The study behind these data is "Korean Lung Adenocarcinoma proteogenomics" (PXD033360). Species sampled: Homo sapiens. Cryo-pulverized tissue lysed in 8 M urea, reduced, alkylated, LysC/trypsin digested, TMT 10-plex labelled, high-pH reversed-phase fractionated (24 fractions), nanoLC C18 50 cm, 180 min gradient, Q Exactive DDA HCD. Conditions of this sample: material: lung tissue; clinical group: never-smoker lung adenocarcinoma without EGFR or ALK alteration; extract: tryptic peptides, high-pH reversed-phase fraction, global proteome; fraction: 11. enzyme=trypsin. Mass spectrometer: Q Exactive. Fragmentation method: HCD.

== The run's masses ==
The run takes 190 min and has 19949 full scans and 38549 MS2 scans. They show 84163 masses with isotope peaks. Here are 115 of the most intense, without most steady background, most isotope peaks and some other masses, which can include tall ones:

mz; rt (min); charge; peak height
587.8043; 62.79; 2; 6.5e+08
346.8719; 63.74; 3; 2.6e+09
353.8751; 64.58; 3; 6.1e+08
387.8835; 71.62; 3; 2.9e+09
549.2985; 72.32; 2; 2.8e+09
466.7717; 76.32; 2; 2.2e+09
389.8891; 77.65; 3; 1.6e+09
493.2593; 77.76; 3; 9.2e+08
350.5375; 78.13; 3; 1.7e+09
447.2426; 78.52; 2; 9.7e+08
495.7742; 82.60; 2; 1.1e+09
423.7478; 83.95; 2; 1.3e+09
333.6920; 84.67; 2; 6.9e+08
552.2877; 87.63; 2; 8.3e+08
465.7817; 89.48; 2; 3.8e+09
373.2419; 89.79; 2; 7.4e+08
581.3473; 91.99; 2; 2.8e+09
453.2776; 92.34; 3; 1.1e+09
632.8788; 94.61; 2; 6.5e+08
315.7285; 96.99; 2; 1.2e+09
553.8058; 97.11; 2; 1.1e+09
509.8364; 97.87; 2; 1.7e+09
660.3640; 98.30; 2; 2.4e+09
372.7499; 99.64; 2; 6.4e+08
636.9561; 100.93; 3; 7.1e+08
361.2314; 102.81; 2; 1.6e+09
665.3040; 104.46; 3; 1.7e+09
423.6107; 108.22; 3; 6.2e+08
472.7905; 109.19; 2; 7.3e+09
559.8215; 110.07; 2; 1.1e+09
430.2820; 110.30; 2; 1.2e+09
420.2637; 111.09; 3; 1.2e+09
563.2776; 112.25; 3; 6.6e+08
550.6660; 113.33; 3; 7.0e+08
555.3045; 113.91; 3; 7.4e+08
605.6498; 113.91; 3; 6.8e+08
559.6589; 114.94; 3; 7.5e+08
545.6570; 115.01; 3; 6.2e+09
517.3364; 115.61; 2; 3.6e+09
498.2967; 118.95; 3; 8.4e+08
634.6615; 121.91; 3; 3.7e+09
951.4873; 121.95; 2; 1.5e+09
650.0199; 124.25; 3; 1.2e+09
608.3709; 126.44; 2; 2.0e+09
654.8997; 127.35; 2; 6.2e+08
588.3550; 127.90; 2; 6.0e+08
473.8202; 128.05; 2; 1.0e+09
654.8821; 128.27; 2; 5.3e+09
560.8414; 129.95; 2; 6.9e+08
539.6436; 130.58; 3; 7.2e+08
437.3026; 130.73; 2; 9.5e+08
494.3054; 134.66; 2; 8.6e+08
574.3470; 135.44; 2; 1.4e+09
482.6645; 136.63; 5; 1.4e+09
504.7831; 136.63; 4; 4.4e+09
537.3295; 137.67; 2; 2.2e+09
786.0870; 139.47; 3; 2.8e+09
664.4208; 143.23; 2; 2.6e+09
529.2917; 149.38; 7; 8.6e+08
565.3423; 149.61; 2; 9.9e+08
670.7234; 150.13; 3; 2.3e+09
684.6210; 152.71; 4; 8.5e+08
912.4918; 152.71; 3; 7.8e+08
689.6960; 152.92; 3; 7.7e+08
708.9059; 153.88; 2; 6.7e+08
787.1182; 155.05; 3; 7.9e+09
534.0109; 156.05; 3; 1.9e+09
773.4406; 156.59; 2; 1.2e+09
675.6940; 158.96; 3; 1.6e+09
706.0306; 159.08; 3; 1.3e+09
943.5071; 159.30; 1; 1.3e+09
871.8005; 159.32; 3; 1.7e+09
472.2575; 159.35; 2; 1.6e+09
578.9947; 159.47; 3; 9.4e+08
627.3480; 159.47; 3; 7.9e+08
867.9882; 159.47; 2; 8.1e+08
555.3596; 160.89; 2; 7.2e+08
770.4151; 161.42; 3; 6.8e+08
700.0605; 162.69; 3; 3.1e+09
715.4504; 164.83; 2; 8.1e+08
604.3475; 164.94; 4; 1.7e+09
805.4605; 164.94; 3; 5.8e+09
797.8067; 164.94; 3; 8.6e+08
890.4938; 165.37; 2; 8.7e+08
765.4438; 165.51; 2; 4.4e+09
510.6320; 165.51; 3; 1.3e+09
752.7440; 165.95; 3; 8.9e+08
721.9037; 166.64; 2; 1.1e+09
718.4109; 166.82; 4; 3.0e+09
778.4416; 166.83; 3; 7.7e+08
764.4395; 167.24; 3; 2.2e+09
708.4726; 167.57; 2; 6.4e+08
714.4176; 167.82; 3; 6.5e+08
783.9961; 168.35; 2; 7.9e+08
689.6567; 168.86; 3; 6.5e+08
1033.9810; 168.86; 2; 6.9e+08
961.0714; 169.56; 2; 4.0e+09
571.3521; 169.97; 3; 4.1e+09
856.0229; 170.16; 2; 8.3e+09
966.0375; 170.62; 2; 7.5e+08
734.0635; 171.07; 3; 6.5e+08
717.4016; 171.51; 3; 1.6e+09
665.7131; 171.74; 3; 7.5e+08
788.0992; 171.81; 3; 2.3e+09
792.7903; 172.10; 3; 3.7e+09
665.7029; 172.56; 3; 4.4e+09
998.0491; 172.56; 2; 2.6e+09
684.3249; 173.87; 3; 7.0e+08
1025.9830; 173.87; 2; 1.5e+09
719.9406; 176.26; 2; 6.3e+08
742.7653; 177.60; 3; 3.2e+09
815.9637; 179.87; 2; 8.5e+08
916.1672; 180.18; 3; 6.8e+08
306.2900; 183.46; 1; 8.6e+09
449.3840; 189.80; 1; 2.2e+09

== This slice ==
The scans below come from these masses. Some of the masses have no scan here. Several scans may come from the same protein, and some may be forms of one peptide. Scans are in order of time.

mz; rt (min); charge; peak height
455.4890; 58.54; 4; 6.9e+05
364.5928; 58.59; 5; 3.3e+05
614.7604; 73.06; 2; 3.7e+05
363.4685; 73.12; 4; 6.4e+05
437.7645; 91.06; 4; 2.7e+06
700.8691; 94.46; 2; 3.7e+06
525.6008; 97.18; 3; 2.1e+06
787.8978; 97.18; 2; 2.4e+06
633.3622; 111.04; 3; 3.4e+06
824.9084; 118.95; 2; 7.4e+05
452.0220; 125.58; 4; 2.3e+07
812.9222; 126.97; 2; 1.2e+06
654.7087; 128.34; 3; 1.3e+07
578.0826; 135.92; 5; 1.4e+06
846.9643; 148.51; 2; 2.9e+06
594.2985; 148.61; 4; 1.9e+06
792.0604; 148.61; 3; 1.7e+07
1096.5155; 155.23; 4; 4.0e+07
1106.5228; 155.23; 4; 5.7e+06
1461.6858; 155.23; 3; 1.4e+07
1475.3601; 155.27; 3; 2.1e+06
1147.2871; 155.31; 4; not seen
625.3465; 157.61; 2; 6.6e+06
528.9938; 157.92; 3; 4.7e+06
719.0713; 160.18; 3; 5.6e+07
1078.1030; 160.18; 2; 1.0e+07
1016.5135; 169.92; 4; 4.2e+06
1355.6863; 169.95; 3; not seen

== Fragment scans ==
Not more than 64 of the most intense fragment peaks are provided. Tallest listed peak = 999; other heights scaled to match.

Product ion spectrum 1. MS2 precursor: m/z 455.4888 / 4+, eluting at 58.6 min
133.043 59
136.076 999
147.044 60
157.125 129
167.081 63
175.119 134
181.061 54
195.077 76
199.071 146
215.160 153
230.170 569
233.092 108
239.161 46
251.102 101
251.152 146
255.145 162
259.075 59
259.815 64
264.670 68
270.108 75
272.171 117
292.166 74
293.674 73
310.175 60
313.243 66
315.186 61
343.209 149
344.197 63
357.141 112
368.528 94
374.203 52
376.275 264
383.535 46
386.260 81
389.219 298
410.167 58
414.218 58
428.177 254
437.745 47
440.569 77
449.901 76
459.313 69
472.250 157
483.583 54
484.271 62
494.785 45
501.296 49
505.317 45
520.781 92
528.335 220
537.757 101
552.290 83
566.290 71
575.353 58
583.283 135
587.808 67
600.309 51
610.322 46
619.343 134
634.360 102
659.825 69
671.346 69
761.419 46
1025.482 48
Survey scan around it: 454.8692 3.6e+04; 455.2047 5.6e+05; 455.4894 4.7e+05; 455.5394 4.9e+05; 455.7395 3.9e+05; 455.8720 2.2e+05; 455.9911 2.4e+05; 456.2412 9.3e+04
Ion assignments: 175.12 = y1, 272.17 = y2, 343.21 = y3, 472.25 = y4, 600.31 = y5, 671.35 = y6, 1025.48 = y9, 659.83 = y11++, 501.30 = b2, 251.15 = b2++, 494.79 = b6++, 383.54 = b7+++, 610.32 = b8++, 449.90 = b9+++, 255.15 = y2-NH3, 583.28 = y5-NH3, 484.27 = b2-NH3, 389.22 = b4-NH3++, 437.75 = b5-NH3++, 566.29 = b7-NH3++, 133.04 = Imm-C(cam), 230.17 = intact tag
Top hit: (+229.16)-RDHRPPC(+57.02)AQEAPR
Estimated probability: 99%
Protein: Sequestosome-1 (SQSTM1, Q13501)

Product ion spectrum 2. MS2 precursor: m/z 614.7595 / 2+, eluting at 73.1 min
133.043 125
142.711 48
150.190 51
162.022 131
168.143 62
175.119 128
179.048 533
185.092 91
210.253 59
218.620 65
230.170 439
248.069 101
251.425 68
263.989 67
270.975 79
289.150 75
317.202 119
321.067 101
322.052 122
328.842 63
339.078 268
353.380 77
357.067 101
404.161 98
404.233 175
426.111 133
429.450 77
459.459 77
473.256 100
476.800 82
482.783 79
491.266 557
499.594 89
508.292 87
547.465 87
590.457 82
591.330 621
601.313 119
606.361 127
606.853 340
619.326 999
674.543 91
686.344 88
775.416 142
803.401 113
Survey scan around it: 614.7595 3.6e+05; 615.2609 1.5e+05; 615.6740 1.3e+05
Ion assignments: 179.05 = y1, 339.08 = y2, 426.11 = y3, 317.20 = b1, 404.23 = b2, 491.27 = b3, 619.33 = b4, 321.07 = y2-H2O, 473.26 = b3-H2O, 601.31 = b4-H2O, 591.33 = a4, 185.09 = PS internal, 248.07 = SC(+57.02) internal, 133.04 = Imm-C(cam), 230.17 = intact tag
Top hit: (+229.16)-SSSQPSSC(+57.02)C(+57.02)
Estimated probability: 99%
Protein: Sequestosome-1 (SQSTM1, Q13501)

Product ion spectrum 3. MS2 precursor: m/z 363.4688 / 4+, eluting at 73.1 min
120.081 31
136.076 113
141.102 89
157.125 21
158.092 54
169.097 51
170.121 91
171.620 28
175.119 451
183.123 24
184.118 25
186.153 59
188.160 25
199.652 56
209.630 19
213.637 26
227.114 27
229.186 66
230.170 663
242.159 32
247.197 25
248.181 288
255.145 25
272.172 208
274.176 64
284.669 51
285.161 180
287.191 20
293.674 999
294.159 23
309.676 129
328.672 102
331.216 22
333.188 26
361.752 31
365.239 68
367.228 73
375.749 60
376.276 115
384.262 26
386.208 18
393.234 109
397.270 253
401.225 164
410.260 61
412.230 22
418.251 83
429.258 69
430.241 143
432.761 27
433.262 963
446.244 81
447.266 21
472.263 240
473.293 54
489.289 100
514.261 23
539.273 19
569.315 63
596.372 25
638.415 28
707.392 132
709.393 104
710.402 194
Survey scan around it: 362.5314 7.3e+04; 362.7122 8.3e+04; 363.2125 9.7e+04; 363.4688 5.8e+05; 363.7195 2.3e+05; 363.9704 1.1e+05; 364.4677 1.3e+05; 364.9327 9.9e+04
Ion assignments: 175.12 = y1, 331.22 = y2, 418.25 = y3, 209.63 = y3++, 489.29 = y4, 293.67 = y5++, 393.23 = b1, 375.75 = b2++, 433.26 = b3++, 158.09 = y1-NH3, 401.23 = y3-NH3, 472.26 = y4-NH3, 569.32 = y5-NH3, 284.67 = y5-H2O++, 285.16 = y5-NH3++, 365.24 = a1, 141.10 = PA-CO internal, 169.10 = PA internal, 412.23 = PASR internal, 473.29 = K(+229.16)D internal, 136.08 = Imm-Y, 230.17 = intact tag
Top hit: (+229.16)-YK(+229.16)DPASRR
Estimated probability: 99%
Protein: Supervillin (SVIL, O95425)

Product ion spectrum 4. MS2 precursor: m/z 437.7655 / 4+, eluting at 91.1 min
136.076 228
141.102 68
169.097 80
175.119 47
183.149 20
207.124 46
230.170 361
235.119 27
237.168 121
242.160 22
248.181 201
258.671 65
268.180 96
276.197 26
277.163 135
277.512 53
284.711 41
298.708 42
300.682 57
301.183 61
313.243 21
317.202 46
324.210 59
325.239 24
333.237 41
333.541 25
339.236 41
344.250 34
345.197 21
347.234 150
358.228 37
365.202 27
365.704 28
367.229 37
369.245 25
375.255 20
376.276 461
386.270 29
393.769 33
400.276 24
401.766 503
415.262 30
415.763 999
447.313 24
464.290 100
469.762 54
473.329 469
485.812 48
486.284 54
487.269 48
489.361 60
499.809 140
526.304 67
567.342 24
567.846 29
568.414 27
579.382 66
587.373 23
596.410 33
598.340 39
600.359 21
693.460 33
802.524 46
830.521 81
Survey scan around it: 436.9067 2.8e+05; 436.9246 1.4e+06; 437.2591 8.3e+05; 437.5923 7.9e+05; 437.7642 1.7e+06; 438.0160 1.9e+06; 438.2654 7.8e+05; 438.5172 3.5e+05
Ion assignments: 376.28 = y1, 473.33 = y2, 237.17 = y2++, 587.37 = y3, 386.27 = b1, 596.41 = b3, 298.71 = b3++, 693.46 = b4, 347.23 = b4++, 830.52 = b5, 415.76 = b5++, 277.51 = b5+++, 464.29 = b6++, 499.81 = b7++, 333.54 = b7+++, 579.38 = b3-NH3, 568.41 = a3, 802.52 = a5, 141.10 = PA-CO internal, 169.10 = PA internal, 207.12 = PH-CO internal, 235.12 = PH internal, 136.08 = Imm-Y, 230.17 = intact tag
Top hit: (+229.16)-RPIPHPAYNPK(+229.16)
Estimated probability: 99%
Protein: Granzyme H (GZMH, P20718) (or a close relative)

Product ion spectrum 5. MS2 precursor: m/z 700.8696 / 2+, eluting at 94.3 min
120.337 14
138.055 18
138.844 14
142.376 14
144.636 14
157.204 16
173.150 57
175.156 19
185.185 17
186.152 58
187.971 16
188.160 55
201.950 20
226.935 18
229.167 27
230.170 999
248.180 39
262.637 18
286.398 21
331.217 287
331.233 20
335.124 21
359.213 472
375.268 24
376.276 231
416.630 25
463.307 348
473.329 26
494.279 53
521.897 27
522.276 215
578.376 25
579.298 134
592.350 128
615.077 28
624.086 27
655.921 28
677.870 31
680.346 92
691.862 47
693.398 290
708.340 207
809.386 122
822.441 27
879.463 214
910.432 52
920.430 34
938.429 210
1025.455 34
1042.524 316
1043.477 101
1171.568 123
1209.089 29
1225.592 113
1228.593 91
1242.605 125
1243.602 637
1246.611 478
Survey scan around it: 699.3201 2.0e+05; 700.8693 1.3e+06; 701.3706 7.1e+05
Ion assignments: 376.28 = y1, 463.31 = y2, 592.35 = y3, 693.40 = y4, 822.44 = y5, 879.46 = y6, 1042.52 = y7, 359.21 = b1, 522.28 = b2, 579.30 = b3, 708.34 = b4, 809.39 = b5, 938.43 = b6, 1025.46 = b7, 331.22 = a1, 494.28 = a2, 680.35 = a4, 910.43 = a6, 691.86 = prec-H2O++, 230.17 = intact tag
Top hit: (+229.16)-EYGETESK(+229.16)
Estimated probability: 99%
Protein: Supervillin (SVIL, O95425)

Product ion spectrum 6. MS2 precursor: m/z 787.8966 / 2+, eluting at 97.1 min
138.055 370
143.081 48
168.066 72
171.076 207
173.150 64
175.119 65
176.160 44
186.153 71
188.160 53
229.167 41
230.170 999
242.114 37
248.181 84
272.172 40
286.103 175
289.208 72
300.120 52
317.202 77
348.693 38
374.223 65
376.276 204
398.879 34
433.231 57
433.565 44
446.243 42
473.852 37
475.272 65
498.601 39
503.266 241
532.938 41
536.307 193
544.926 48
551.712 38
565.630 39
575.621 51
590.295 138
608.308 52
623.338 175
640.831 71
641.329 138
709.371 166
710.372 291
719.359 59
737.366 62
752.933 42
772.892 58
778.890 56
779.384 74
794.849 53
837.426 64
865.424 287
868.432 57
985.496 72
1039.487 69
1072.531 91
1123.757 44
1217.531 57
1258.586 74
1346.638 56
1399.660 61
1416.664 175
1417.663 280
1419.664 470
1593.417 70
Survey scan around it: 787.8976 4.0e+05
Ion assignments: 376.28 = y1, 536.31 = y2, 623.34 = y3, 710.37 = y4, 985.50 = y6, 1072.53 = y7, 1258.59 = y9, 317.20 = b1, 374.22 = b2, 503.27 = b3, 590.30 = b4, 737.37 = b5, 865.42 = b6, 1039.49 = b8, 719.36 = b5-H2O, 289.21 = a1, 475.27 = a3, 709.37 = a5, 837.43 = a6, 778.89 = prec-H2O++, 779.38 = prec-NH3++, 230.17 = intact tag
Top hit: (+229.16)-SGESFQSSC(+57.02)K(+229.16)
Estimated probability: 99%
Protein: CCN family member 2 (CCN2, P29279)

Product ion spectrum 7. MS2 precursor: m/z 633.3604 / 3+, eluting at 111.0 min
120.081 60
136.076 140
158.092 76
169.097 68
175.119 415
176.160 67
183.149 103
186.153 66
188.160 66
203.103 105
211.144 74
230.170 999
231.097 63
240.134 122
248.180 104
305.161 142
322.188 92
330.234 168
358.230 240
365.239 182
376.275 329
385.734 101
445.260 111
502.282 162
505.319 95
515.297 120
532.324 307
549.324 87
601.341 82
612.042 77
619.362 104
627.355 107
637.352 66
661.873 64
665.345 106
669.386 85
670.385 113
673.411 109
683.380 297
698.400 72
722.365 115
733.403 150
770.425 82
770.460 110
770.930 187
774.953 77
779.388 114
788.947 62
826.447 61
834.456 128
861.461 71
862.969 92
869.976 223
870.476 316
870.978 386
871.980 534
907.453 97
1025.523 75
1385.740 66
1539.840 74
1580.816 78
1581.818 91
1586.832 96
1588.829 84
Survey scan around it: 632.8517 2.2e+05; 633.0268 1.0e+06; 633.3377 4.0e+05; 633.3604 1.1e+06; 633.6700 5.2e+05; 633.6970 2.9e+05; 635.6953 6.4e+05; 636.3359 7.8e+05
Ion assignments: no ion series assigned
Top hit: none found

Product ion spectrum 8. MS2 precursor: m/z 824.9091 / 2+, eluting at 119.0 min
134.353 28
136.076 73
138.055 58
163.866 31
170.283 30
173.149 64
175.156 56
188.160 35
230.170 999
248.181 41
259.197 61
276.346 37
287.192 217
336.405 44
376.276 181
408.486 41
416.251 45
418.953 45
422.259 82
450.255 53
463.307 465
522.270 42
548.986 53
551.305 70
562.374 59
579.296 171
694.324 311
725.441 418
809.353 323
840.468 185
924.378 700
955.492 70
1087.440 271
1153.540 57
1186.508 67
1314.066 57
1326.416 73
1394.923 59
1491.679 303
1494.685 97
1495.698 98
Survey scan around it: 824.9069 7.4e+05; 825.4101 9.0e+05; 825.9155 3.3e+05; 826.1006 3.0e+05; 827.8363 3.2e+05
Ion assignments: 376.28 = y1, 463.31 = y2, 562.37 = y3, 725.44 = y4, 840.47 = y5, 955.49 = y6, 287.19 = b1, 450.26 = b2, 579.30 = b3, 694.32 = b4, 809.35 = b5, 924.38 = b6, 1087.44 = b7, 1186.51 = b8, 259.20 = a1, 422.26 = a2, 551.31 = a3, 136.08 = Imm-Y, 230.17 = intact tag
Top hit: (+229.16)-GYEDDDYVSK(+229.16)
Estimated probability: 99%
Protein: Cyclin-H (CCNH, P51946)

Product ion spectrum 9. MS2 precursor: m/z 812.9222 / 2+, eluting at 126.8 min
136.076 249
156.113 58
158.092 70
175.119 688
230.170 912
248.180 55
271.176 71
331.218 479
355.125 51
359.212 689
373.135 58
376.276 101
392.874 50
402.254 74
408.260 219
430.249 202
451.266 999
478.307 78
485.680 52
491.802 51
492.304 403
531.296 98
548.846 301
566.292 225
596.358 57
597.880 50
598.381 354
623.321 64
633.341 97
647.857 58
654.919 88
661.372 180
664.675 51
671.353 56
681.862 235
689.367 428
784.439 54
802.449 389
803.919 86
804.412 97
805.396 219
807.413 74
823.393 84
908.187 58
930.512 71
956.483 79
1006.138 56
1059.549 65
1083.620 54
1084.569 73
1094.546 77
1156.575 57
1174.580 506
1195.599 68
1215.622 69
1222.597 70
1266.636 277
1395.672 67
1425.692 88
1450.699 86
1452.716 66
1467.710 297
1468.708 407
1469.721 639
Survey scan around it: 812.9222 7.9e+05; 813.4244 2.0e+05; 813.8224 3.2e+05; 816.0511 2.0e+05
Ion assignments: 175.12 = y1, 451.27 = y3, 566.29 = y4, 823.39 = y6, 1094.55 = y9, 1195.60 = y10, 1266.64 = y11, 359.21 = b1, 430.25 = b2, 531.30 = b3, 689.37 = b5, 802.45 = b6, 930.51 = b7, 1059.55 = b8, 1174.58 = b9, 158.09 = y1-NH3, 271.18 = y2-NH3, 671.35 = b5-H2O, 784.44 = b6-H2O, 1156.58 = b9-H2O, 331.22 = a1, 402.25 = a2, 661.37 = a5, 803.92 = prec-H2O++, 804.41 = prec-NH3++, 355.13 = QED-H2O internal, 373.14 = QED internal, 136.08 = Imm-Y, 230.17 = intact tag
Top hit: (+229.16)-EATGTIQEDYLR
Estimated probability: 99%
Protein: Myosin regulatory light chain 12A (MYL12A, P19105) (or a close relative)

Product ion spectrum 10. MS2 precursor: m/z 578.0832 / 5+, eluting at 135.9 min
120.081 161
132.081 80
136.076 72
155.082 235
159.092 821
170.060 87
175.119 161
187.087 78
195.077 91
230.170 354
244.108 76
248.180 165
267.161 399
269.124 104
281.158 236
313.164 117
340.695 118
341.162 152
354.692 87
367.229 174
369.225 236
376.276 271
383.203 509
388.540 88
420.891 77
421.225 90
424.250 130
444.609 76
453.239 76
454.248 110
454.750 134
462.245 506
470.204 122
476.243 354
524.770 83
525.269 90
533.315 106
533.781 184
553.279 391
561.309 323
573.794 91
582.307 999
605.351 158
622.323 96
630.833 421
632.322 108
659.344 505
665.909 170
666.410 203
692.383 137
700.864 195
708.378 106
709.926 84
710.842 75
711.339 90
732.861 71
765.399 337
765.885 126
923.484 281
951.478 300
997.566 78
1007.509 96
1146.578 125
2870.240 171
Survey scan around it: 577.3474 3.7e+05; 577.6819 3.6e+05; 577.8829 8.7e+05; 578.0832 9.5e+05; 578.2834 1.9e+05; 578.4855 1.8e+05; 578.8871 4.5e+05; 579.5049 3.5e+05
Ion assignments: 175.12 = y1, 369.23 = y3, 533.78 = y9++, 582.31 = y10++, 388.54 = y10+++, 630.83 = y11++, 420.89 = y11+++, 659.34 = y12++, 732.86 = y13++, 367.23 = b1, 424.25 = b2, 561.31 = b3, 281.16 = b3++, 708.38 = b4, 354.69 = b4++, 765.40 = b5, 383.20 = b5++, 951.48 = b6, 476.24 = b6++, 524.77 = b7++, 553.28 = b8++, 710.84 = b10++, 605.35 = y5-NH3, 692.38 = y6-NH3, 525.27 = y9-NH3++, 1146.58 = y10-NH3, 573.79 = y10-NH3++, 622.32 = y11-NH3++, 700.86 = y13-CH4SO++, 533.32 = a3, 923.48 = a6, 155.08 = PG internal, 244.11 = GW internal, 269.12 = PGN internal, 341.16 = GWP internal, 470.20 = PGWE internal, 120.08 = Imm-F, 159.09 = Imm-W, 230.17 = intact tag, 421.23 = y11+++ iso1, 711.34 = b10++ iso1
Top hit: (+229.16)-HGHFGWPGWEM(+15.99)GPPGNWSPRPPR picked at isotope +2
Estimated probability: 99%
Protein: Sequestosome-1 (SQSTM1, Q13501)

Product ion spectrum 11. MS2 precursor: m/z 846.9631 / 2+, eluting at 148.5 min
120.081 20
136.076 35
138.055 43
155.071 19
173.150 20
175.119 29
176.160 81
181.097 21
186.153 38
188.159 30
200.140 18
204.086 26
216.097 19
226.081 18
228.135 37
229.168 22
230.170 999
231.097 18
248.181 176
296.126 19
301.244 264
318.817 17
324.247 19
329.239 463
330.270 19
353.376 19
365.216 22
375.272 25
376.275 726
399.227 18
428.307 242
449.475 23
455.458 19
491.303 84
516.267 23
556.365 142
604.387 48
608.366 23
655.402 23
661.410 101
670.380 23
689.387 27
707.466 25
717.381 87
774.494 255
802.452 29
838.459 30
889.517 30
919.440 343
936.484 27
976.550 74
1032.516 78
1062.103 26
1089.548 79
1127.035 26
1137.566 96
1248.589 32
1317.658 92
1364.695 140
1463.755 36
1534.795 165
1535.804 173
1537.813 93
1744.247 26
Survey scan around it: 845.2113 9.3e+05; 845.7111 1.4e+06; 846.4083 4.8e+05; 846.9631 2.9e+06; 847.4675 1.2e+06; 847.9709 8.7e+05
Ion assignments: 376.28 = y1, 491.30 = y2, 604.39 = y3, 661.41 = y4, 774.49 = y5, 889.52 = y6, 976.55 = y7, 1364.70 = y10, 329.24 = b1, 428.31 = b2, 717.38 = b4, 919.44 = b6, 1032.52 = b7, 1089.55 = b8, 1317.66 = b10, 1248.59 = y9-NH3, 301.24 = a1, 689.39 = a4, 838.46 = prec-NH3++, 399.23 = DLGL internal, 230.17 = intact tag
Top hit: (+229.16)-VVQ(+0.98)C(+57.02)SDLGLDK(+229.16)
Estimated probability: 75%
Protein: Decorin (DCN, P07585), if the peptide is right

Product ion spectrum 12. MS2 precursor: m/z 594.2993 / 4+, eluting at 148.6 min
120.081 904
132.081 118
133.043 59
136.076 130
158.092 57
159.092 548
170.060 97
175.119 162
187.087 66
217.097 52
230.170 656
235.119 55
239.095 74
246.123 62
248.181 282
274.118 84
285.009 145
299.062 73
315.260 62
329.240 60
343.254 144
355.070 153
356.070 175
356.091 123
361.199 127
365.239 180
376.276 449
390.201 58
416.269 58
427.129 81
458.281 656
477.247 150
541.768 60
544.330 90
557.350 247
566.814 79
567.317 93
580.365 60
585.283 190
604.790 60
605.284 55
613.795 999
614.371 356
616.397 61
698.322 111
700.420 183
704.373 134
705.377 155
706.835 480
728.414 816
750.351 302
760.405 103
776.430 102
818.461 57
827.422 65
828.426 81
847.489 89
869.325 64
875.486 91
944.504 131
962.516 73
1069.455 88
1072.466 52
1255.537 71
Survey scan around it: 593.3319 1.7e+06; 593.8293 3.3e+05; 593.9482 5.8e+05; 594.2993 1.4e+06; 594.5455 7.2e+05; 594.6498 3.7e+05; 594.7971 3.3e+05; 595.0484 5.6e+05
Ion assignments: 376.28 = y1, 477.25 = y5++, 541.77 = y6++, 585.28 = y7++, 613.80 = y8++, 706.84 = y9++, 750.35 = y10++, 343.25 = b1, 458.28 = b2, 557.35 = b3, 614.37 = b4, 728.41 = b5, 875.49 = b6, 962.52 = b7, 616.40 = y3-NH3, 776.43 = y4-NH3, 604.79 = y8-H2O++, 605.28 = y8-NH3++, 698.32 = y9-NH3++, 944.50 = b7-H2O, 315.26 = a1, 700.42 = a5, 847.49 = a6, 246.12 = SW-CO internal, 274.12 = SW internal, 120.08 = Imm-F, 133.04 = Imm-C(cam), 159.09 = Imm-W, 230.17 = intact tag
Top hit: (+229.16)-LDVGNFSWGSEC(+57.02)C(+57.02)TRK(+229.16)
Estimated probability: 99%
Protein: Small ribosomal subunit protein eS8 (RPS8, P62241)

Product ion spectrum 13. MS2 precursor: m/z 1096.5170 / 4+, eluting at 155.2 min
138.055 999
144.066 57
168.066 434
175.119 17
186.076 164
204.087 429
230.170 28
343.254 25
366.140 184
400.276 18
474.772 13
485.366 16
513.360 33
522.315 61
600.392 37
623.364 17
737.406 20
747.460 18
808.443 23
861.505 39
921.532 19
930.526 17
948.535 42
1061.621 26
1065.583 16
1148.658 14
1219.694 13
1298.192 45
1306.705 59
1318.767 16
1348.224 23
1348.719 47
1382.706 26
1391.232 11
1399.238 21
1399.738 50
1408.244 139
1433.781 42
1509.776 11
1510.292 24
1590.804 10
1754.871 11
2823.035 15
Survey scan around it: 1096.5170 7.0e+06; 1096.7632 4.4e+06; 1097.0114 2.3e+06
Ion assignments: 175.12 = y1, 522.32 = y4, 623.36 = y5, 737.41 = y6, 808.44 = y7, 921.53 = y8, 1065.58 = y10, 343.25 = b1, 400.28 = b2, 513.36 = b3, 600.39 = b4, 747.46 = b5, 861.51 = b6, 948.54 = b7, 1061.62 = b8, 1148.66 = b9, 1219.69 = b10, 1318.77 = b11, 1433.78 = b12, 930.53 = b7-H2O, 485.37 = a3, 138.06 = ox HexNAc fragment, 144.07 = ox HexNAc fragment, 168.07 = ox HexNAc-2H2O, 186.08 = ox HexNAc-H2O, 204.09 = ox HexNAc, 366.14 = ox HexHexNAc, 1306.71 = Y0++, 1408.24 = Y1++, 1509.78 = Y2++, 1590.80 = Y3++, 230.17 = intact tag
Top hit: (+229.16)-LGLSFNSISAVDNGSLANTPHLR with an N-glycan of about 1769 Da, composition not settled, taking the precursor as the M+2 isotope peak
Estimated probability: 90%
Protein: Decorin (DCN, P07585)

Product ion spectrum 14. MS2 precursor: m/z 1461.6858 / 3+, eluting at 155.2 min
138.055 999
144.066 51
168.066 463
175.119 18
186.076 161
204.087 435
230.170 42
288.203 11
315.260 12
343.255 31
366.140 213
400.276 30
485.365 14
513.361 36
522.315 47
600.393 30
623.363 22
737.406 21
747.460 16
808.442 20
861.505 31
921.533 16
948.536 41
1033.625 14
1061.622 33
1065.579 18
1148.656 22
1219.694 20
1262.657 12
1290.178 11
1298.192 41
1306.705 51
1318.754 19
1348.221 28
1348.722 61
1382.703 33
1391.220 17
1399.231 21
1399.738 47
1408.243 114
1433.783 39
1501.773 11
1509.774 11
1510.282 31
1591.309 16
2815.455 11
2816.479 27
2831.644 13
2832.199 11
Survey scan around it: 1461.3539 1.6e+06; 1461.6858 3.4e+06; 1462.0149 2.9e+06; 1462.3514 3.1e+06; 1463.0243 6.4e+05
Ion assignments: 175.12 = y1, 288.20 = y2, 522.32 = y4, 623.36 = y5, 737.41 = y6, 808.44 = y7, 921.53 = y8, 1065.58 = y10, 343.26 = b1, 400.28 = b2, 513.36 = b3, 600.39 = b4, 747.46 = b5, 861.51 = b6, 948.54 = b7, 1061.62 = b8, 1148.66 = b9, 1219.69 = b10, 1318.75 = b11, 1433.78 = b12, 315.26 = a1, 485.37 = a3, 1033.63 = a8, 138.06 = ox HexNAc fragment, 144.07 = ox HexNAc fragment, 168.07 = ox HexNAc-2H2O, 186.08 = ox HexNAc-H2O, 204.09 = ox HexNAc, 366.14 = ox HexHexNAc, 1306.71 = Y0++, 1408.24 = Y1++, 1509.77 = Y2++, 230.17 = intact tag, 1510.28 = Y2++ iso1
Top hit: (+229.16)-LGLSFNSISAVDNGSLANTPHLR carrying about 1769 Da of N-glycan of unsettled composition, taking the precursor as the M+2 isotope peak
Estimated probability: 90%
Protein: Decorin (DCN, P07585)

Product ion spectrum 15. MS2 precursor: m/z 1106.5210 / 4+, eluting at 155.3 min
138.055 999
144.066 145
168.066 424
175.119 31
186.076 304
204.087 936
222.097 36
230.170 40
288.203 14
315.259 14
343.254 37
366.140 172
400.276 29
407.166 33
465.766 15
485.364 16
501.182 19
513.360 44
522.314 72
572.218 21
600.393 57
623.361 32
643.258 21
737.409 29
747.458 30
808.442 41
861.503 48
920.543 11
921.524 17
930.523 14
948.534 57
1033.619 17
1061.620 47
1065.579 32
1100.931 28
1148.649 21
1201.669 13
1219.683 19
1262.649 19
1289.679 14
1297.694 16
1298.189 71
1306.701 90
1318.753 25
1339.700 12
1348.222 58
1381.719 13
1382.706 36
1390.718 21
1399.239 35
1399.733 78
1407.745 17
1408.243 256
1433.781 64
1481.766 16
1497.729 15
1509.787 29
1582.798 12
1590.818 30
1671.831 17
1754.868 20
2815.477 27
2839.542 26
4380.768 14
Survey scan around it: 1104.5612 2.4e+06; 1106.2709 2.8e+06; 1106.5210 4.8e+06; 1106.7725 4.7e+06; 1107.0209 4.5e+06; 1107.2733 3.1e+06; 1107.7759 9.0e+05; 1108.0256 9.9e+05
Ion assignments: 175.12 = y1, 288.20 = y2, 522.31 = y4, 623.36 = y5, 737.41 = y6, 808.44 = y7, 921.52 = y8, 1065.58 = y10, 343.25 = b1, 400.28 = b2, 513.36 = b3, 600.39 = b4, 747.46 = b5, 861.50 = b6, 948.53 = b7, 1061.62 = b8, 1148.65 = b9, 1219.68 = b10, 1318.75 = b11, 1433.78 = b12, 930.52 = b7-H2O, 1201.67 = b10-H2O, 315.26 = a1, 485.36 = a3, 920.54 = a7, 1033.62 = a8, 138.06 = ox HexNAc fragment, 144.07 = ox HexNAc fragment, 168.07 = ox HexNAc-2H2O, 186.08 = ox HexNAc-H2O, 204.09 = ox HexNAc, 366.14 = ox HexHexNAc, 1306.70 = Y0++, 1408.24 = Y1++, 1509.79 = Y2++, 1582.80 = Y2+Fuc++, 1590.82 = Y3++, 1671.83 = Y4++, 2815.48 = Y1, 230.17 = intact tag
Top hit: (+229.16)-LGLSFNSISAVDNGSLANTPHLR plus an N-glycan near 1810 Da; its composition is open, taking the precursor as the M+1 isotope peak
Estimated probability: 90%
Protein: Decorin (DCN, P07585)

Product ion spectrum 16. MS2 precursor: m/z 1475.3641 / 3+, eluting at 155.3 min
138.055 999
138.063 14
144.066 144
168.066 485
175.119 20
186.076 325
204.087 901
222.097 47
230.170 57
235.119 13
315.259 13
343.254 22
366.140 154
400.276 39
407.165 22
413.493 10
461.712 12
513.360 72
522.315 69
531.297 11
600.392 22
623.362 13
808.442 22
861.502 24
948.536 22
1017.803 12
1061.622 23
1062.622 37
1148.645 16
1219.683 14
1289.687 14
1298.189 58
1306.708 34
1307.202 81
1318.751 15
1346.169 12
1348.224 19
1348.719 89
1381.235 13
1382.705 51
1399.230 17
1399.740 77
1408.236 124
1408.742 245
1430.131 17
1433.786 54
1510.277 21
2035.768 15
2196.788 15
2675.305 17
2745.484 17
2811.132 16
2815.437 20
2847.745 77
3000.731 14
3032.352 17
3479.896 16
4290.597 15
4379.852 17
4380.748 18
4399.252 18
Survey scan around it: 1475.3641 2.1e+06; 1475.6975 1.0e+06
Ion assignments: 175.12 = y1, 522.32 = y4, 623.36 = y5, 808.44 = y7, 343.25 = b1, 400.28 = b2, 513.36 = b3, 600.39 = b4, 861.50 = b6, 948.54 = b7, 1061.62 = b8, 1148.65 = b9, 1219.68 = b10, 1318.75 = b11, 1433.79 = b12, 315.26 = a1, 138.06 = ox HexNAc fragment, 144.07 = ox HexNAc fragment, 168.07 = ox HexNAc-2H2O, 186.08 = ox HexNAc-H2O, 204.09 = ox HexNAc, 366.14 = ox HexHexNAc, 1306.71 = Y0++, 1408.24 = Y1++, 235.12 = PH internal, 230.17 = intact tag, 1307.20 = Y0++ iso1, 1408.74 = Y1++ iso1
Top hit: (+229.16)-LGLSFNSISAVDNGSLANTPHLR with an N-glycan of about 1810 Da, composition not settled, taking the precursor as the M+2 isotope peak
Estimated probability: 90%
Protein: Decorin (DCN, P07585)

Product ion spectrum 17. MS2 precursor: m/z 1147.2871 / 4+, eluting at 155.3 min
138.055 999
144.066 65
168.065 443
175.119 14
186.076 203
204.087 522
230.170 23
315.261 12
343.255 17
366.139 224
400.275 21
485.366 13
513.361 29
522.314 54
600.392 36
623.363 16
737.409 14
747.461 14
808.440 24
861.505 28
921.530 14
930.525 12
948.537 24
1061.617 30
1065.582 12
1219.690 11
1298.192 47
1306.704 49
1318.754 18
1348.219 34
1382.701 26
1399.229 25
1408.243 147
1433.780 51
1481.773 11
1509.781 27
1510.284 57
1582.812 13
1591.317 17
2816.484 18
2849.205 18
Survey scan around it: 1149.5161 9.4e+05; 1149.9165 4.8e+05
Ion assignments: 175.12 = y1, 522.31 = y4, 623.36 = y5, 737.41 = y6, 808.44 = y7, 921.53 = y8, 1065.58 = y10, 343.26 = b1, 400.28 = b2, 513.36 = b3, 600.39 = b4, 747.46 = b5, 861.51 = b6, 948.54 = b7, 1061.62 = b8, 1219.69 = b10, 1318.75 = b11, 1433.78 = b12, 930.53 = b7-H2O, 315.26 = a1, 485.37 = a3, 138.06 = ox HexNAc fragment, 144.07 = ox HexNAc fragment, 168.07 = ox HexNAc-2H2O, 186.08 = ox HexNAc-H2O, 204.09 = ox HexNAc, 366.14 = ox HexHexNAc, 1306.70 = Y0++, 1408.24 = Y1++, 1509.78 = Y2++, 1582.81 = Y2+Fuc++, 230.17 = intact tag, 1510.28 = Y2++ iso1
Top hit: (+229.16)-LGLSFNSISAVDNGSLANTPHLR with an N-glycan of about 1972 Da, composition not settled, taking the precursor as the M+2 isotope peak
Estimated probability: 90%
Protein: Decorin (DCN, P07585)

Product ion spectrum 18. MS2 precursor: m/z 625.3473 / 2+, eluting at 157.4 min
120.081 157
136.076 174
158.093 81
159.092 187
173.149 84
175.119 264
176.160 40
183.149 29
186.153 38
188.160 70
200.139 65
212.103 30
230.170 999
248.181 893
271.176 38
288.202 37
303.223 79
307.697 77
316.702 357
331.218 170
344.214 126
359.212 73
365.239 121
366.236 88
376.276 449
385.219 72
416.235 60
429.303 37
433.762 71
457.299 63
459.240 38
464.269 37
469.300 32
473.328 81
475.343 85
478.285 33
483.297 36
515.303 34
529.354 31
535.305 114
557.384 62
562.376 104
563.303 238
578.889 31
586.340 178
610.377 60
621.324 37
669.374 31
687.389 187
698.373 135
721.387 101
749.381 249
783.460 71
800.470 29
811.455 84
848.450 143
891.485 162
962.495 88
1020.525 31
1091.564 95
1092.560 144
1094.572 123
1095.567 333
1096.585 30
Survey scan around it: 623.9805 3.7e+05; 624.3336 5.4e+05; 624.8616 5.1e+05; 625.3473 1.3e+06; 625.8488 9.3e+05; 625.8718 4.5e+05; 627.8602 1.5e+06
Ion assignments: 175.12 = y1, 288.20 = y2, 687.39 = y5, 891.49 = y7, 359.21 = b1, 416.24 = b2, 563.30 = b3, 749.38 = b4, 848.45 = b5, 962.50 = b6, 158.09 = y1-NH3, 271.18 = y2-NH3, 385.22 = y3-NH3, 331.22 = a1, 535.31 = a3, 721.39 = a4, 120.08 = Imm-F, 159.09 = Imm-W, 230.17 = intact tag
Top hit: (+229.16)-EGFWVNLR
Estimated probability: 99%
Protein: Toll-like receptor 2 (TLR2, O60603)

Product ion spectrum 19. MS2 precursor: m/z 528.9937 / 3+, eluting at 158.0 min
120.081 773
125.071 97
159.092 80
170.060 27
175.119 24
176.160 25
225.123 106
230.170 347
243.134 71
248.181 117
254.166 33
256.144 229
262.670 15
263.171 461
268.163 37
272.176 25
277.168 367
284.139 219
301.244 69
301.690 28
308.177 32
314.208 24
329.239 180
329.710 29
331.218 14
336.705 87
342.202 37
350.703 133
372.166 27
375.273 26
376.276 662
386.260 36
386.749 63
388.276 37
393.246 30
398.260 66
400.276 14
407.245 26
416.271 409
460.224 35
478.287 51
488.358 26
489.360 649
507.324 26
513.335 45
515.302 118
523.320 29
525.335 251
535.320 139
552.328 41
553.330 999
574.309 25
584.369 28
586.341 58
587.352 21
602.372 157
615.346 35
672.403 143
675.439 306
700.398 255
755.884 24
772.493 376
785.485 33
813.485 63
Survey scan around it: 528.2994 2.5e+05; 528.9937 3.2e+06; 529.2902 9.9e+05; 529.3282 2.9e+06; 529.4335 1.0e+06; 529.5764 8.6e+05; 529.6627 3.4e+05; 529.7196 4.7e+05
Ion assignments: 376.28 = y1, 489.36 = y2, 675.44 = y3, 772.49 = y4, 386.75 = y4++, 329.24 = b1, 416.27 = b2, 553.33 = b3, 277.17 = b3++, 700.40 = b4, 350.70 = b4++, 813.49 = b5, 407.25 = b5++, 329.71 = y3-NH3++, 398.26 = b2-H2O, 535.32 = b3-H2O, 268.16 = b3-H2O++, 301.24 = a1, 388.28 = a2, 525.34 = a3, 672.40 = a4, 785.49 = a5, 523.32 = prec-NH3+++, 256.14 = PW-CO internal, 284.14 = PW internal, 372.17 = SHF internal, 120.08 = Imm-F, 159.09 = Imm-W, 230.17 = intact tag
Top hit: (+229.16)-VSHFLPWIK(+229.16)
Estimated probability: 99%
Protein: Granzyme H (GZMH, P20718)

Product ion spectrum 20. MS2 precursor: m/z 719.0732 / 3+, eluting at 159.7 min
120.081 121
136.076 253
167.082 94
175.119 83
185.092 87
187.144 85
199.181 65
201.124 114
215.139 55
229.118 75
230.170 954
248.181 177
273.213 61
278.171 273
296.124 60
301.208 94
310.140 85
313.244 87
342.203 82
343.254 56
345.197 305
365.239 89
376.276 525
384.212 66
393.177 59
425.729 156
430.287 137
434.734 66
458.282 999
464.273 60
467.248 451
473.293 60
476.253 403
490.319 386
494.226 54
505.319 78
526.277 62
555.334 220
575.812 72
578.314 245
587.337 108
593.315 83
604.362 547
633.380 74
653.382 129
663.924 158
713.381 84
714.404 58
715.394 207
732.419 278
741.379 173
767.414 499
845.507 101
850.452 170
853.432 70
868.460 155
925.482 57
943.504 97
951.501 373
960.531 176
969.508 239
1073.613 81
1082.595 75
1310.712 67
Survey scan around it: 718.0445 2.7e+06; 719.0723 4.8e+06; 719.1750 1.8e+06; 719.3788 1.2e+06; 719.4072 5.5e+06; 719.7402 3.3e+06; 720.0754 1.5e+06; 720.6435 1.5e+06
Ion assignments: 376.28 = y1, 490.32 = y2, 604.36 = y3, 732.42 = y4, 845.51 = y5, 960.53 = y6, 1073.61 = y7, 345.20 = b1, 458.28 = b2, 555.33 = b3, 767.41 = b5, 868.46 = b6, 969.51 = b7, 1082.60 = b8, 1310.71 = b10, 473.29 = y2-NH3, 587.34 = y3-NH3, 715.39 = y4-NH3, 943.50 = y6-NH3, 850.45 = b6-H2O, 951.50 = b7-H2O, 430.29 = a2, 187.14 = TL-CO internal, 201.12 = LD-CO internal, 215.14 = TL internal, 229.12 = LD internal, 310.14 = PPD internal, 342.20 = LLD internal, 230.17 = intact tag
Top hit: (+229.16)-DLPPDTTLLDLQNNK(+229.16)
Estimated probability: 99%
Protein: Decorin (DCN, P07585)

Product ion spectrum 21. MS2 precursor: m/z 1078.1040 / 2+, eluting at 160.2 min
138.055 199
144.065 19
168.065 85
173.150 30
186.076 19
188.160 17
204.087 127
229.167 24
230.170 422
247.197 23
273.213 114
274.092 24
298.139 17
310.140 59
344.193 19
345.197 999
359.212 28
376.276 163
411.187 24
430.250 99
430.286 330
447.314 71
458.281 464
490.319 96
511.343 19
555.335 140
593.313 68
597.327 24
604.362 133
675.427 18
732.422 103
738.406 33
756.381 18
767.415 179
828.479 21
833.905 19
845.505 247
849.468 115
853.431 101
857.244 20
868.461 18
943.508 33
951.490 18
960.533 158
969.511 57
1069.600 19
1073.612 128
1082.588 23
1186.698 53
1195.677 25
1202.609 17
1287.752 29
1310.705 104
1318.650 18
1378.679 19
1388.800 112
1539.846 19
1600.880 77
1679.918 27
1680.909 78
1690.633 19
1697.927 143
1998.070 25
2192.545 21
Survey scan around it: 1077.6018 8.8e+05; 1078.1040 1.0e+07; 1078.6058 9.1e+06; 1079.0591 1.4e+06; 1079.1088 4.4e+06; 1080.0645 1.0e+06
Same neutral mass as scan 20, at another charge and at about the same time. Shared peaks include scan 20's b10, y1, y2, y3, y4, y5, y6 and y7.
Ion assignments: 376.28 = y1, 490.32 = y2, 604.36 = y3, 732.42 = y4, 845.51 = y5, 960.53 = y6, 1073.61 = y7, 1186.70 = y8, 1287.75 = y9, 1388.80 = y10, 1600.88 = y12, 1697.93 = y13, 849.47 = y13++, 345.20 = b1, 458.28 = b2, 555.34 = b3, 767.42 = b5, 868.46 = b6, 969.51 = b7, 1082.59 = b8, 1195.68 = b9, 1310.71 = b10, 828.48 = y5-NH3, 943.51 = y6-NH3, 1679.92 = y13-H2O, 1680.91 = y13-NH3, 430.29 = a2, 1069.60 = prec-NH3++, 310.14 = PPD internal, 411.19 = PPDT internal, 230.17 = intact tag
Top hit: (+229.16)-DLPPDTTLLDLQNNK(+229.16)
Estimated probability: 99%
Protein: Decorin (DCN, P07585)

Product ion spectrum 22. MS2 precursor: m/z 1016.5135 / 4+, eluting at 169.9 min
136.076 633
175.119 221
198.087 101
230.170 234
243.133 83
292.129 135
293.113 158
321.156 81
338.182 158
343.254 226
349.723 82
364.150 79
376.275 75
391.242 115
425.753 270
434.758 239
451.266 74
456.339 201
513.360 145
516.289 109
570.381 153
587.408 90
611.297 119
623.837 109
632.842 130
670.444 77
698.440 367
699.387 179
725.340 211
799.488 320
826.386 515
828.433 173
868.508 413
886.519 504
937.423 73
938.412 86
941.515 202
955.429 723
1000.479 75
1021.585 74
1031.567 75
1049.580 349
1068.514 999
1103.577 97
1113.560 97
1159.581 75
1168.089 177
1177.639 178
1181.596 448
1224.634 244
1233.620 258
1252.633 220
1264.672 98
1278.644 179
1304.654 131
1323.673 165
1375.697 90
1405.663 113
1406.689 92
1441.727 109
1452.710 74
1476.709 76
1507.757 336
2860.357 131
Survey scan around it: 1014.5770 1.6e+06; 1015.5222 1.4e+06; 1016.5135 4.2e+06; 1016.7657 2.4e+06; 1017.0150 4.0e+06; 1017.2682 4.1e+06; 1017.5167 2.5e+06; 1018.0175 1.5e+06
Ion assignments: 175.12 = y1, 338.18 = y2, 451.27 = y3, 611.30 = y4, 725.34 = y5, 826.39 = y6, 955.43 = y7, 1068.51 = y8, 1181.60 = y9, 1252.63 = y10, 1323.67 = y11, 1452.71 = y12, 1278.64 = y19++, 343.25 = b1, 456.34 = b2, 513.36 = b3, 570.38 = b4, 698.44 = b5, 799.49 = b6, 886.52 = b7, 1049.58 = b8, 1177.64 = b9, 1264.67 = b10, 1507.76 = b13, 1103.58 = b17++, 1168.09 = b18++, 1224.63 = b19++, 1441.73 = b23++, 321.16 = y2-NH3, 937.42 = y7-H2O, 868.51 = b7-H2O, 1031.57 = b8-H2O, 1375.70 = b12-NH3, 1159.58 = b18-NH3++, 670.44 = a5, 1021.59 = a8, 243.13 = EL internal, 292.13 = YQ internal, 293.11 = YE internal, 364.15 = YEA internal, 699.39 = DPK(+229.16)E internal, 828.43 = PK(+229.16)EDE internal, 941.52 = PK(+229.16)EDEL internal, 136.08 = Imm-Y, 230.17 = intact tag
Top hit: (+229.16)-LLGGQTSYQSAGDPK(+229.16)EDELYEAAIIETNC(+57.02)IYR
Estimated probability: 99%
Protein: Supervillin (SVIL, O95425)

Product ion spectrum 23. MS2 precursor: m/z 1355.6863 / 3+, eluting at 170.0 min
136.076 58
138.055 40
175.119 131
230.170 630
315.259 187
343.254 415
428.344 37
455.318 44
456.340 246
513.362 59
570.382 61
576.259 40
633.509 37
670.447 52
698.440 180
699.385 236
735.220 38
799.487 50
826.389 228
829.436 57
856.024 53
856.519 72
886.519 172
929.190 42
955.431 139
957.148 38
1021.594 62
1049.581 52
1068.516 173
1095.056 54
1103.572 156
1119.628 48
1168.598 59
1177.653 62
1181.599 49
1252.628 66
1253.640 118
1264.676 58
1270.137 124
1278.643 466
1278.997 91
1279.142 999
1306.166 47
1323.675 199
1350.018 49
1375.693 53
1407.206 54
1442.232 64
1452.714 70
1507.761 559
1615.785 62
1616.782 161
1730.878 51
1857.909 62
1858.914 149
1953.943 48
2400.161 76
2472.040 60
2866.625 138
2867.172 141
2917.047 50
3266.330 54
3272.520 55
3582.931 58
Ion assignments: 175.12 = y1, 826.39 = y6, 955.43 = y7, 1068.52 = y8, 1181.60 = y9, 1252.63 = y10, 1323.68 = y11, 1452.71 = y12, 1615.79 = y13, 1857.91 = y15, 1278.64 = y19++, 343.25 = b1, 456.34 = b2, 513.36 = b3, 570.38 = b4, 698.44 = b5, 799.49 = b6, 886.52 = b7, 1049.58 = b8, 1177.65 = b9, 1264.68 = b10, 1507.76 = b13, 1103.57 = b17++, 1306.17 = b20++, 1270.14 = y19-NH3++, 1375.69 = b12-NH3, 1095.06 = b17-NH3++, 315.26 = a1, 428.34 = a2, 670.45 = a5, 1021.59 = a8, 455.32 = PK(+229.16) internal, 699.39 = DPK(+229.16)E internal, 136.08 = Imm-Y, 230.17 = intact tag, 1253.64 = y10 iso1, 1279.14 = y19++ iso1, 1616.78 = y13 iso1, 1858.91 = y15 iso1
Top hit: (+229.16)-LLGGQTSYQSAGDPK(+229.16)EDELYEAAIIETNC(+57.02)IYR picked at isotope +2
Estimated probability: 99%
Protein: Supervillin (SVIL, O95425)

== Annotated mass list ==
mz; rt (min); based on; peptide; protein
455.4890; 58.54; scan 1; (+229.16)-RDHRPPC(+57.02)AQEAPR; SQSTM1
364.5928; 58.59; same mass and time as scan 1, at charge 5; (+229.16)-RDHRPPC(+57.02)AQEAPR; SQSTM1
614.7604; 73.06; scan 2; (+229.16)-SSSQPSSC(+57.02)C(+57.02); SQSTM1
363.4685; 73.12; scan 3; (+229.16)-YK(+229.16)DPASRR; SVIL
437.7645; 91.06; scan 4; (+229.16)-RPIPHPAYNPK(+229.16); GZMH (or a close relative)
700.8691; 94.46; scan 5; (+229.16)-EYGETESK(+229.16); SVIL
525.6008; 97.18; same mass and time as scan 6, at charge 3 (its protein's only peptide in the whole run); (+229.16)-SGESFQSSC(+57.02)K(+229.16); CCN2 (rests on one peptide)
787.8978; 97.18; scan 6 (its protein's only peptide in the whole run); (+229.16)-SGESFQSSC(+57.02)K(+229.16); CCN2 (rests on one peptide)
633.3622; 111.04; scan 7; unknown; -
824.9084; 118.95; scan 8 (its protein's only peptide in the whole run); (+229.16)-GYEDDDYVSK(+229.16); CCNH (rests on one peptide)
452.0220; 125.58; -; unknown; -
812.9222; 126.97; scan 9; (+229.16)-EATGTIQEDYLR; MYL12A (or a close relative)
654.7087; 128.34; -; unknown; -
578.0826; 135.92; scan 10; (+229.16)-HGHFGWPGWEM(+15.99)GPPGNWSPRPPR picked at isotope +2; SQSTM1
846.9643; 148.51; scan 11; (+229.16)-VVQ(+0.98)C(+57.02)SDLGLDK(+229.16) (uncertain); DCN, if the peptide is right
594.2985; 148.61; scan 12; (+229.16)-LDVGNFSWGSEC(+57.02)C(+57.02)TRK(+229.16); RPS8
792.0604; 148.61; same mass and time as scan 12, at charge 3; (+229.16)-LDVGNFSWGSEC(+57.02)C(+57.02)TRK(+229.16); RPS8
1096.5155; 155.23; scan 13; (+229.16)-LGLSFNSISAVDNGSLANTPHLR, glycosylated (about 1769 Da of glycan, composition uncertain), taking the precursor as the M+2 isotope peak; DCN
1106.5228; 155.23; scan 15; (+229.16)-LGLSFNSISAVDNGSLANTPHLR with an N-glycan of about 1810 Da, composition not settled, taking the precursor as the M+1 isotope peak; DCN
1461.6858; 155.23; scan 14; (+229.16)-LGLSFNSISAVDNGSLANTPHLR plus an N-glycan near 1769 Da; its composition is open, taking the precursor as the M+2 isotope peak; DCN
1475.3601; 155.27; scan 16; (+229.16)-LGLSFNSISAVDNGSLANTPHLR, glycosylated (about 1810 Da of glycan, composition uncertain), taking the precursor as the M+2 isotope peak; DCN
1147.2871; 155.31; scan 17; (+229.16)-LGLSFNSISAVDNGSLANTPHLR, glycosylated (about 1972 Da of glycan, composition uncertain), taking the precursor as the M+2 isotope peak; DCN
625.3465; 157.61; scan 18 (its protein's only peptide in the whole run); (+229.16)-EGFWVNLR; TLR2 (rests on one peptide)
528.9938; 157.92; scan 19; (+229.16)-VSHFLPWIK(+229.16); GZMH
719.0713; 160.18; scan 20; (+229.16)-DLPPDTTLLDLQNNK(+229.16); DCN
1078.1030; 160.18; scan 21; (+229.16)-DLPPDTTLLDLQNNK(+229.16); DCN
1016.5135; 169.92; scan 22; (+229.16)-LLGGQTSYQSAGDPK(+229.16)EDELYEAAIIETNC(+57.02)IYR; SVIL
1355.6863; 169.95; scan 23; (+229.16)-LLGGQTSYQSAGDPK(+229.16)EDELYEAAIIETNC(+57.02)IYR picked at isotope +2; SVIL

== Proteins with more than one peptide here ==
- Scans 1, 2 and 10: 3 peptides of Sequestosome-1 (SQSTM1, Q13501). These scans cover residues 107-119, 190-212 and 282-290 of its 440 residues.
- Scans 3, 5, 22 and 23: 3 peptides of Supervillin (SVIL, O95425). These scans cover residues 562-569, 946-953 and 1536-1567 of its 2214 residues.
- Scans 4 and 19: 2 peptides of Granzyme H (GZMH, P20718). These scans cover residues 93-103 and 232-240 of its 246 residues. 1 of the peptides could also come from a close relative.
- Scans 13, 14, 15, 16, 17, 20 and 21: 2 peptides of Decorin (DCN, P07585). These scans cover residues 78-92 and 250-272 of its 359 residues. Scan 11 may belong here too.